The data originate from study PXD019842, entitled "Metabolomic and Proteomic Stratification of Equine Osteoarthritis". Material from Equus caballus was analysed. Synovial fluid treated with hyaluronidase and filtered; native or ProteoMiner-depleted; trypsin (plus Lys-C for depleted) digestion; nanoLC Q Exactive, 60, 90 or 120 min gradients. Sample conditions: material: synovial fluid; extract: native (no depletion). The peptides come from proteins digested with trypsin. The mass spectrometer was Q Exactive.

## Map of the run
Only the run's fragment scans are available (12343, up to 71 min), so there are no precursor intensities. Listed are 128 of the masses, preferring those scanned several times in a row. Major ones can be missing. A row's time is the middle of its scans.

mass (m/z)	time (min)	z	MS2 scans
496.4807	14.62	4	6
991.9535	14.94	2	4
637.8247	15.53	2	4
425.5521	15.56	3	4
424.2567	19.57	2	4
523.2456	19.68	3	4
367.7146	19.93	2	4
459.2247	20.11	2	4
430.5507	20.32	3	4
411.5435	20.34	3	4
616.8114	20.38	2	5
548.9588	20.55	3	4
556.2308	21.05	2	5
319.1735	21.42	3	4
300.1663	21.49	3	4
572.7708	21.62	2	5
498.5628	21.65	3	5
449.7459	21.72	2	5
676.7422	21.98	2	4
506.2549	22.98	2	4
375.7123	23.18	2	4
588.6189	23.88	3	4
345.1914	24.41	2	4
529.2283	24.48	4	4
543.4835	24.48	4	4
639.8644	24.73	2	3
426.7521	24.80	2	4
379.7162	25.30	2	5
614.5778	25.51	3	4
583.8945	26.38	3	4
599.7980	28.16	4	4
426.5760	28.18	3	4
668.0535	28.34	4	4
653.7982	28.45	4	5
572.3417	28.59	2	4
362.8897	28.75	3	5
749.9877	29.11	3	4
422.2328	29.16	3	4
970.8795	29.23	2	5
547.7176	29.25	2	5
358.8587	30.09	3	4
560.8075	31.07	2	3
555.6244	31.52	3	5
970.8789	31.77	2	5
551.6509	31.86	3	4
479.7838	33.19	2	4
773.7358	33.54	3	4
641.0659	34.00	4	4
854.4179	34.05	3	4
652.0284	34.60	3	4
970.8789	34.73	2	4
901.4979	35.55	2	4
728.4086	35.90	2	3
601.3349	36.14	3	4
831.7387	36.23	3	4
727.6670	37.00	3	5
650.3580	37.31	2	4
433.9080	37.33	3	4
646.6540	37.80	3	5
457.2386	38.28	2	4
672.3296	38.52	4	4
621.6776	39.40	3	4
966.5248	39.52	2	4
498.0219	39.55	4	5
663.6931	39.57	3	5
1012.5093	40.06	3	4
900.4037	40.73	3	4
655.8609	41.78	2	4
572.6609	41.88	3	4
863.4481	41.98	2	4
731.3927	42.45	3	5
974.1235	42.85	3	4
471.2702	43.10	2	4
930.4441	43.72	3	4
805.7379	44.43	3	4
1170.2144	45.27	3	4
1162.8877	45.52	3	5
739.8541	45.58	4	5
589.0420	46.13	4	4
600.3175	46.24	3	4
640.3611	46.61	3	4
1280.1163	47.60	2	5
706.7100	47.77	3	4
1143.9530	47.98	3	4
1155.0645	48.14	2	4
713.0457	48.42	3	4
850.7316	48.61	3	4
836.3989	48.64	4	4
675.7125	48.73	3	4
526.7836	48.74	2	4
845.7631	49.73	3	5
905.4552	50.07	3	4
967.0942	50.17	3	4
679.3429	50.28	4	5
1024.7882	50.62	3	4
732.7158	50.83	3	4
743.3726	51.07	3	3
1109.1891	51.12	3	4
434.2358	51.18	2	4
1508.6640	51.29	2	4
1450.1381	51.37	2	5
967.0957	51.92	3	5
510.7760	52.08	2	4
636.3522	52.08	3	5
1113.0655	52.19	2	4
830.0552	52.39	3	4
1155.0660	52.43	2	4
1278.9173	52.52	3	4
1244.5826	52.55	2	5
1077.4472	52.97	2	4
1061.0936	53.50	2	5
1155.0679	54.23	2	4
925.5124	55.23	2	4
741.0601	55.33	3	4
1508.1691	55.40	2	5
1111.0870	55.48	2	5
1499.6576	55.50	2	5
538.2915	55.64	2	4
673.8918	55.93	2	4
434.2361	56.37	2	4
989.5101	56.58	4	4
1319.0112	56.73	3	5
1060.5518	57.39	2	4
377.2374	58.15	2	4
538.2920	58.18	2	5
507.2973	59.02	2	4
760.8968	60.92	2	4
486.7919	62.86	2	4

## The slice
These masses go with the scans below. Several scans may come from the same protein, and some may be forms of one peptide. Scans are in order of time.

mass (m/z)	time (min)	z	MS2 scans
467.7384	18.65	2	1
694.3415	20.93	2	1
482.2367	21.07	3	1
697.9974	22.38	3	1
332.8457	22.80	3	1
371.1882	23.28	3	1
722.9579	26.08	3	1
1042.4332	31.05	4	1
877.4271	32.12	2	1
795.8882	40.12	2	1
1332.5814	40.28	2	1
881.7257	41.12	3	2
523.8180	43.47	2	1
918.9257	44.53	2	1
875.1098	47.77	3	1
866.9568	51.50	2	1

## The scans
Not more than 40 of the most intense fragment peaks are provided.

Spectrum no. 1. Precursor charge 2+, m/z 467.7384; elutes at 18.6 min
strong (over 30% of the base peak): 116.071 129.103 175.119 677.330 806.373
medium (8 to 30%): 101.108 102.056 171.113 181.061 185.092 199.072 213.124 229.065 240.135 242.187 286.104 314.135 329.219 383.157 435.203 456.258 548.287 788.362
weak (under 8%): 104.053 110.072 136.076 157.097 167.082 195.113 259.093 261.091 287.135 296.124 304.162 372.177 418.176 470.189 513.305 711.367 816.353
Putative peptide: KEELMER (prob. 99%)
Source protein: Moesin (MSN, A0A3Q2HM18)
Labelled peaks:
- a1, 101.108
- immonium E, 102.056
- immonium M, 104.053
- y1, 175.119
- b2-H2O, 240.135
- y2-NH3, 287.135
- y2, 304.162
- EEL internal, 372.177
- y3-NH3, 418.176
- y3, 435.203
- y4, 548.287
- y5, 677.330
- y6-H2O, 788.362
- y6, 806.373

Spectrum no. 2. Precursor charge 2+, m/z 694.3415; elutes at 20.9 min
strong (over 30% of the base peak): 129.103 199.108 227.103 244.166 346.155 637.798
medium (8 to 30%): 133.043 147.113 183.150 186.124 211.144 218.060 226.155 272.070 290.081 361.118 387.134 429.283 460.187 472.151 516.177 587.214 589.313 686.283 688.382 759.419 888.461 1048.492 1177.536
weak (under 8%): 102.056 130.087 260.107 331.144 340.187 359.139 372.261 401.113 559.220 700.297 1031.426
Putative peptide: LPEC[Carbamidomethyl]EAVC[Carbamidomethyl]GKPK (prob. 99%)
Source protein: Haptoglobin (LOC100067869, F6XWM5)
Labelled peaks:
- immonium E, 102.056
- y1-H2O, 129.103
- y1-NH3, 130.087
- immonium C(cam), 133.043
- y1, 147.113
- a2, 183.150
- GK internal, 186.124
- PE-CO internal, 199.108
- b2, 211.144
- C[Carbamidomethyl]G internal, 218.060
- y2-H2O, 226.155
- PE internal, 227.103
- y2, 244.166
- VC[Carbamidomethyl] internal, 260.107
- EC[Carbamidomethyl]-H2O internal, 272.070
- EC[Carbamidomethyl] internal, 290.081
- AVC[Carbamidomethyl] internal, 331.144
- b3, 340.187
- C[Carbamidomethyl]GK internal, 346.155
- C[Carbamidomethyl]EA internal, 361.118
- y3, 372.261
- PEC[Carbamidomethyl] internal, 387.134
- y4, 429.283
- C[Carbamidomethyl]EAV internal, 460.187
- PEC[Carbamidomethyl]E internal, 516.177
- PEC[Carbamidomethyl]EA internal, 587.214
- y5, 589.313
- y11++, 637.798
- PEC[Carbamidomethyl]EAV internal, 686.283
- y6, 688.382
- b6, 700.297
- y7, 759.419
- y8, 888.461
- y9, 1048.492
- y10, 1177.536

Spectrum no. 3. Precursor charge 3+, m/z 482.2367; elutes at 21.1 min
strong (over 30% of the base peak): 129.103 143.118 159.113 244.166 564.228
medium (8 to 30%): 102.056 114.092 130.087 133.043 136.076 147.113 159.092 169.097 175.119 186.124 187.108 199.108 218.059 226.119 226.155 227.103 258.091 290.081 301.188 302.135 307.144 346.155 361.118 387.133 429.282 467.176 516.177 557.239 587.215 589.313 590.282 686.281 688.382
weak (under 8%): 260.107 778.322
Against scan 2, this peptide measures about 57.02 Da heavier. Recurring here: scan 2's y1, y2, y4, y5 and y6.
Putative peptide: [Carbamidomethyl]-LPEC[Carbamidomethyl]EAVC[Carbamidomethyl]GKPK (prob. 70%)
Source protein: Haptoglobin (LOC100067869, F6XWM5), if the peptide is right
Labelled peaks:
- immonium E, 102.056
- y1-H2O, 129.103
- y1-NH3, 130.087
- immonium C(cam), 133.043
- a1, 143.118
- y1, 147.113
- y2-H2O, 226.155
- y2, 244.166
- C[Carbamidomethyl]GK internal, 346.155
- C[Carbamidomethyl]EA internal, 361.118
- PEC[Carbamidomethyl] internal, 387.133
- y4, 429.282
- PEC[Carbamidomethyl]E internal, 516.177
- b4, 557.239
- PEC[Carbamidomethyl]EA internal, 587.215
- y5, 589.313
- b5, 686.281
- y6, 688.382

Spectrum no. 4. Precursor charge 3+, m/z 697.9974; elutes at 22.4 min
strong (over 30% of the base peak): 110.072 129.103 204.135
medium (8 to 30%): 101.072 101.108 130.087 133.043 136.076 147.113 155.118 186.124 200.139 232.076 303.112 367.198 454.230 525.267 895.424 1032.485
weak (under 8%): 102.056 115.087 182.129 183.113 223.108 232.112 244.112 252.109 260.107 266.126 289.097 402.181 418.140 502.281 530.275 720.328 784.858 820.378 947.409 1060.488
Putative peptide: KAAC[Carbamidomethyl]VC[Carbamidomethyl]QELHNQQASYGK (prob. 99%)
Source protein: Serotransferrin (TF, P27425)
Labelled peaks:
- immonium Q, 101.072
- a1, 101.108
- immonium E, 102.056
- immonium H, 110.072
- y1-H2O, 129.103
- y1-NH3, 130.087
- immonium C(cam), 133.043
- immonium Y, 136.076
- y1, 147.113
- b2-H2O, 182.129
- b2-NH3, 183.113
- y2-H2O, 186.124
- b2, 200.139
- y2, 204.135
- AC[Carbamidomethyl] internal, 232.076
- C[Carbamidomethyl]V-CO internal, 232.112
- HN internal, 252.109
- C[Carbamidomethyl]V internal, 260.107
- C[Carbamidomethyl]Q internal, 289.097
- AAC[Carbamidomethyl] internal, 303.112
- y3, 367.198
- AAC[Carbamidomethyl]V internal, 402.181
- C[Carbamidomethyl]QE internal, 418.140
- y4, 454.230
- a5, 502.281
- y5, 525.267
- b5, 530.275
- b12++, 720.328
- y8, 895.424
- b8, 947.409
- y9, 1032.485
- b9, 1060.488

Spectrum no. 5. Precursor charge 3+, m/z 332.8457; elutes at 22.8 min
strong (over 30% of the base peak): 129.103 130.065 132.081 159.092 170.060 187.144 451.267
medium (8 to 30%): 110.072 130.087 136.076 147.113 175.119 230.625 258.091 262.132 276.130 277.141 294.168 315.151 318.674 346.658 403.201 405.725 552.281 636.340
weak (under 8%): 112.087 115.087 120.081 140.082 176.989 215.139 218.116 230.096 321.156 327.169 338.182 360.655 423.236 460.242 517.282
Putative peptide: WHRPC[Carbamidomethyl]LK (prob. 75%)
Source protein: Cysteine rich protein 1 (CRIP1, A0A3Q2KSQ5), if the peptide is right
Labelled peaks:
- immonium H, 110.072
- immonium R-NH3, 112.087
- y1-H2O, 129.103
- y1-NH3, 130.087
- y1, 147.113
- immonium W, 159.092
- p-NH3+++, 327.169
- b5-NH3++, 360.655
- y3-NH3, 403.201
- y6++, 405.725
- y4, 517.282

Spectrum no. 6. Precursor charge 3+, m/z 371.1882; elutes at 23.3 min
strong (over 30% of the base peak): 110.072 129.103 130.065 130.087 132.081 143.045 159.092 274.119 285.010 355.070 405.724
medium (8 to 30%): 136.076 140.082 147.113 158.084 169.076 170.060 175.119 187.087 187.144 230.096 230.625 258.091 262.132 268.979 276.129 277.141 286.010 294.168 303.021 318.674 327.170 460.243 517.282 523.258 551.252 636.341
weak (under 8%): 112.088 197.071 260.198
Putative peptide: DWHRPC[Carbamidomethyl]LK (prob. 99%)
Source protein: Cysteine rich protein 1 (CRIP1, A0A3Q2KSQ5)
Labelled peaks:
- immonium H, 110.072
- immonium R-NH3, 112.088
- y1-H2O, 129.103
- y1-NH3, 130.087
- y1, 147.113
- immonium W, 159.092
- y2, 260.198
- a2, 274.119
- y6++, 405.724
- y4, 517.282
- HRPC[Carbamidomethyl] internal, 551.252

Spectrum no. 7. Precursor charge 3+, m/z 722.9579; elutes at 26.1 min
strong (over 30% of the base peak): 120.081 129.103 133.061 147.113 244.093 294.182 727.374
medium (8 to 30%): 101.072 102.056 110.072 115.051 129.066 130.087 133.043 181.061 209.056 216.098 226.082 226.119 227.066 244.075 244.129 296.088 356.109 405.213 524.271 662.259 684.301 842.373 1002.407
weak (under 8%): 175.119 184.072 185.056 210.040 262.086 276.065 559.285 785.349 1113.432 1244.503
Putative peptide: DQEC[Carbamidomethyl]DKFNQC[Carbamidomethyl]GTC[Carbamidomethyl]TEFK (prob. 99%)
Source protein: Cathepsin Z (CTSZ, A0A3Q2GZB6)
Labelled peaks:
- immonium Q, 101.072
- immonium E, 102.056
- immonium F, 120.081
- y1-H2O, 129.103
- y1-NH3, 130.087
- immonium C(cam), 133.043
- y1, 147.113
- a2, 216.098
- b2-H2O, 226.082
- b2-NH3, 227.066
- TC[Carbamidomethyl]-H2O internal, 244.075
- b2, 244.093
- DK internal, 244.129
- TC[Carbamidomethyl] internal, 262.086
- C[Carbamidomethyl]D internal, 276.065
- y2, 294.182
- b3-NH3, 356.109
- y3-H2O, 405.213
- y4, 524.271
- y5, 684.301
- y6, 785.349
- y7, 842.373
- y8, 1002.407
- y9-NH3, 1113.432
- y10, 1244.503

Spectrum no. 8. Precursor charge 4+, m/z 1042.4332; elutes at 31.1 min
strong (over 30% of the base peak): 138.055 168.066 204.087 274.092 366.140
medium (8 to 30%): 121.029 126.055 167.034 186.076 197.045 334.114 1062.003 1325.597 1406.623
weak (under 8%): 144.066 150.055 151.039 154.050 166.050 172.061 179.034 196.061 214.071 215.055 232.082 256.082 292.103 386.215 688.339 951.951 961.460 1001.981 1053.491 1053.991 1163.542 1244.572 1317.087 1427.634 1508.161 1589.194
Putative peptide: no reliable match

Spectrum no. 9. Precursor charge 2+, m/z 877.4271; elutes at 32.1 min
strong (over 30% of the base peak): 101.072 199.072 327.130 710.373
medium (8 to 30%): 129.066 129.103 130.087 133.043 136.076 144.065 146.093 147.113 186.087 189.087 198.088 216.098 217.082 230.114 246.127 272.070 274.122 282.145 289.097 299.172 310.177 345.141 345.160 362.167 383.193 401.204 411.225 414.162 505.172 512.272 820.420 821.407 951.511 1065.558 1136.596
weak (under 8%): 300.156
Putative peptide: DTQC[Carbamidomethyl]LANLQPTTTYK (prob. 99%)
Source protein: Serotransferrin (TF, P27425)
Labelled peaks:
- immonium Q, 101.072
- y1-H2O, 129.103
- y1-NH3, 130.087
- immonium C(cam), 133.043
- immonium Y, 136.076
- y1, 147.113
- AN internal, 186.087
- a2, 189.087
- b2-H2O, 199.072
- b2, 217.082
- TQ internal, 230.114
- C[Carbamidomethyl]L-CO internal, 246.127
- C[Carbamidomethyl]L internal, 274.122
- PTT-H2O internal, 282.145
- QC[Carbamidomethyl] internal, 289.097
- LAN internal, 299.172
- PTT internal, 300.156
- y2, 310.177
- b3-H2O, 327.130
- b3, 345.141
- C[Carbamidomethyl]LA internal, 345.160
- PTTT internal, 401.204
- y3, 411.225
- b4, 505.172
- y4, 512.272
- y6, 710.373
- y7-H2O, 820.420
- y7-NH3, 821.407
- y8, 951.511
- y9, 1065.558
- y10, 1136.596

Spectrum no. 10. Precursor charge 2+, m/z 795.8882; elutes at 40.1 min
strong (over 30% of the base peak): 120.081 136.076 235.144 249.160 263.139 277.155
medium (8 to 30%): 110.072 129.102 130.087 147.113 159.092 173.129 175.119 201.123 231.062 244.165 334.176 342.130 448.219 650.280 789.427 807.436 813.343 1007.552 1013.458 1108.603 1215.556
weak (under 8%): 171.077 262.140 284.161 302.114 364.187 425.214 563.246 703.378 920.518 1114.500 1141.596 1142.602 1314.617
Putative peptide: IYVTTSLYSDWDK (prob. 99%)
Source protein: Methanethiol oxidase (SELENBP1, F7CI32)
Labelled peaks:
- y1-H2O, 129.102
- y1-NH3, 130.087
- immonium Y, 136.076
- y1, 147.113
- immonium W, 159.092
- VT-CO internal, 173.129
- VT internal, 201.123
- YV-CO internal, 235.144
- a2, 249.160
- y2, 262.140
- YV internal, 263.139
- b2, 277.155
- DW internal, 302.114
- YVT internal, 364.187
- y3, 448.219
- y4, 563.246
- y5, 650.280
- y6, 813.343
- y8, 1013.458
- y9, 1114.500
- y10, 1215.556
- y11, 1314.617

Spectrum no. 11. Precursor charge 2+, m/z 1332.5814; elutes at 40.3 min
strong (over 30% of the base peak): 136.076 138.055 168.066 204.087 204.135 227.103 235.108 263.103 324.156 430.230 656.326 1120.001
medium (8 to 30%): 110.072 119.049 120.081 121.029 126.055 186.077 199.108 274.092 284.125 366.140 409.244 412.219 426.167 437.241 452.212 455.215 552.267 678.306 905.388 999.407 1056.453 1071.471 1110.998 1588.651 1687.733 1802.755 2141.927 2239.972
Putative peptide: DFYPPEIDVEWQSNEHPEPEGK with a sodium ion in place of a proton (+21.982 Da); the site is not settled (prob. 40%)
Source protein: Immunoglobulin heavy constant mu (IGHM, H9GZQ9), if the peptide is right
Labelled peaks:
- immonium H, 110.072
- immonium F, 120.081
- immonium Y, 136.076
- PE-CO internal, 199.108
- y2, 204.135
- PE internal, 227.103
- a2, 235.108
- b2, 263.103
- PEG internal, 284.125
- PPE internal, 324.156
- y4-H2O, 412.219
- b3, 426.167
- y4, 430.230
- PPEI internal, 437.241
- PEID internal, 455.215
- PPEID internal, 552.267
- y6, 656.326
- y18++, 1071.471
- y19-H2O++, 1110.998
- y19++, 1120.001
- y14, 1687.733
- y15, 1802.755
- y18, 2141.927

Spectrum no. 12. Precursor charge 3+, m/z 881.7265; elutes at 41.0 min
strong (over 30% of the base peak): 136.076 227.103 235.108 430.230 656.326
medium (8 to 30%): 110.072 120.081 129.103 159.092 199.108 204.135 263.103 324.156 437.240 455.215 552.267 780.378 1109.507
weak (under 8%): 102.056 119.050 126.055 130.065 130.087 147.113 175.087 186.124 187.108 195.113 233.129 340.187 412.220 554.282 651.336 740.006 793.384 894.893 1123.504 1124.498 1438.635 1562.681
Putative peptide: DFYPPEIDVEWQ[Deamidated]SNEHPEPEGK (prob. 55%); DFYPPEIDVEWQSN[Deamidated]EHPEPEGK (prob. 30%)
These differ only in where the modification sits.
Source protein: Immunoglobulin heavy constant mu (IGHM, H9GZQ9)
Labelled peaks (first sequence):
- immonium E, 102.056
- immonium H, 110.072
- immonium F, 120.081
- y1-H2O, 129.103
- y1-NH3, 130.087
- immonium Y, 136.076
- y1, 147.113
- immonium W, 159.092
- y2-H2O, 186.124
- y2-NH3, 187.108
- PP internal, 195.113
- PE-CO internal, 199.108
- y2, 204.135
- PE internal, 227.103
- a2, 235.108
- b2, 263.103
- PPE internal, 324.156
- PEI internal, 340.187
- y4-H2O, 412.220
- y4, 430.230
- PPEI internal, 437.240
- PEID internal, 455.215
- PPEID internal, 552.267
- PEIDV internal, 554.282
- PPEIDV internal, 651.336
- y6, 656.326
- y19+++, 740.006
- y7, 793.384
- y19++, 1109.507
- y10, 1123.504
- y10 iso1, 1124.498
- y12, 1438.635

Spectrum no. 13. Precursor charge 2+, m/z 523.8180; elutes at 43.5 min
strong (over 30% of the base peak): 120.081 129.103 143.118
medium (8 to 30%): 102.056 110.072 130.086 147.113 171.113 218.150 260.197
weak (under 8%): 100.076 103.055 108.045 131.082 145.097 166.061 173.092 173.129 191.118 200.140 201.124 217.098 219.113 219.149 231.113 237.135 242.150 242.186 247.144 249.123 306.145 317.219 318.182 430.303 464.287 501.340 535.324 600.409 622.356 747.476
Putative peptide: VAEFNLLLK (prob. 99%)
Source protein: FERM domain-containing protein 3 (FRMD3, F6TL81)
Labelled peaks:
- immonium E, 102.056
- immonium F, 120.081
- y1-H2O, 129.103
- y1-NH3, 130.086
- a2, 143.118
- y1, 147.113
- b2, 171.113
- y2-H2O, 242.186
- y2, 260.197
- y5, 600.409
- y6, 747.476

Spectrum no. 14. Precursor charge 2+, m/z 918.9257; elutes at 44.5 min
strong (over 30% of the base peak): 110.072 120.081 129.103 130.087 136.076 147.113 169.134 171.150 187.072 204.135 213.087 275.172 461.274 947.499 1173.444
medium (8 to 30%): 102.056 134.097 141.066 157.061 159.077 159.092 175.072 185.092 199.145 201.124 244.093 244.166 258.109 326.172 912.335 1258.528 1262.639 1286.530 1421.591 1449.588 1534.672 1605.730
Putative peptide: GEADAMSLDGGFIYIAGK with a sodium ion in place of a proton (+21.982 Da); the site is not settled (prob. 90%)
Source protein: Serotransferrin (TF, P27425)
Labelled peaks:
- immonium E, 102.056
- immonium F, 120.081
- y1-H2O, 129.103
- y1-NH3, 130.087
- immonium Y, 136.076
- y1, 147.113
- a2, 159.077
- b2, 187.072
- SL internal, 201.124
- y2, 204.135
- b3, 258.109
- y3, 275.172
- IYIA internal, 461.274
- b9, 912.335
- b12, 1173.444
- y12, 1262.639
- b13, 1286.530
- b14, 1449.588

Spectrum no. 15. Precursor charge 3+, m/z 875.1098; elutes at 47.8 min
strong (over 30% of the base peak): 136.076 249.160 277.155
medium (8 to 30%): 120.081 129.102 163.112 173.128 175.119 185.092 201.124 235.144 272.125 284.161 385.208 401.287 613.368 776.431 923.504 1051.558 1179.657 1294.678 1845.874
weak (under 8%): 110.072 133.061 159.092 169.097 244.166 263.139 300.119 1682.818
Compared with scan 10, this peptide measures about 1032.55 Da heavier. Recurring here: scan 10's b2. Moved by the same mass: that scan's y1 to 1179.657 (y9 here), y2 to 1294.678 (y10 here), y5 to 1682.818 (y13 here), y6 to 1845.874 (y14 here).
Putative peptide: IYVTTSLYSDWDKQFYPDLIR (prob. 99%)
Source protein: Methanethiol oxidase (SELENBP1, F7CI32)
Labelled peaks:
- immonium F, 120.081
- immonium Y, 136.076
- immonium W, 159.092
- VT-CO internal, 173.128
- y1, 175.119
- VT internal, 201.124
- YV-CO internal, 235.144
- a2, 249.160
- YV internal, 263.139
- b2, 277.155
- y3, 401.287
- y5, 613.368
- y6, 776.431
- y7, 923.504
- y8, 1051.558
- y9, 1179.657
- y10, 1294.678
- y13, 1682.818
- y14, 1845.874

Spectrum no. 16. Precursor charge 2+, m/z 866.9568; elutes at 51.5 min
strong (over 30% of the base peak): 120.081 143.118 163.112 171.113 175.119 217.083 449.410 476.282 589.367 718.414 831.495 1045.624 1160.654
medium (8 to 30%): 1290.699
Putative peptide: GLGTDEDTLIEILTSR (prob. 99%)
Source protein: Annexin A1 (ANXA1, Q8HZM6)
Labelled peaks:
- a2, 143.118
- b2, 171.113
- y1, 175.119
- TD internal, 217.083
- y4, 476.282
- y5, 589.367
- y6, 718.414
- y7, 831.495
- y9, 1045.624
- y10, 1160.654

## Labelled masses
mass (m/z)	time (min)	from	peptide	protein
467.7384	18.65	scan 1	KEELMER	MSN
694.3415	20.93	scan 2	LPEC[Carbamidomethyl]EAVC[Carbamidomethyl]GKPK	Haptoglobin (F6XWM5)
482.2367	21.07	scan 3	[Carbamidomethyl]-LPEC[Carbamidomethyl]EAVC[Carbamidomethyl]GKPK (uncertain)	Haptoglobin (F6XWM5), if the peptide is right
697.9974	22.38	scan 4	KAAC[Carbamidomethyl]VC[Carbamidomethyl]QELHNQQASYGK	TF
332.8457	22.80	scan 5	WHRPC[Carbamidomethyl]LK (uncertain)	CRIP1, if the peptide is right
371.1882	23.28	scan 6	DWHRPC[Carbamidomethyl]LK	CRIP1
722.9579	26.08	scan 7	DQEC[Carbamidomethyl]DKFNQC[Carbamidomethyl]GTC[Carbamidomethyl]TEFK	CTSZ
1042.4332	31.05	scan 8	unknown	-
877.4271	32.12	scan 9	DTQC[Carbamidomethyl]LANLQPTTTYK	TF
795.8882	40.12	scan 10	IYVTTSLYSDWDK	SELENBP1
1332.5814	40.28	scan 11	DFYPPEIDVEWQSNEHPEPEGK with a sodium ion in place of a proton (+21.982 Da) (unlocalised) (only a guess)	IGHM, if the peptide is right
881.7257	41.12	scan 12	DFYPPEIDVEWQ[Deamidated]SNEHPEPEGK (site uncertain)	IGHM
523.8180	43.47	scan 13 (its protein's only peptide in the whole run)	VAEFNLLLK	FRMD3 (rests on one peptide)
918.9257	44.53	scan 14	GEADAMSLDGGFIYIAGK with a sodium ion in place of a proton (+21.982 Da) (unlocalised)	TF
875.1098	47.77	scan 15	IYVTTSLYSDWDKQFYPDLIR	SELENBP1
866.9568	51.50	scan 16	GLGTDEDTLIEILTSR	ANXA1

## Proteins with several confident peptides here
- Scans 4, 9 and 14: 3 peptides of Serotransferrin (TF, P27425). These scans cover residues 405-422, 620-637 and 661-675 of its 706 residues.
- Scans 10 and 15: 2 peptides of Methanethiol oxidase (SELENBP1, F7CI32). These scans cover residues 514-534 of its 632 residues.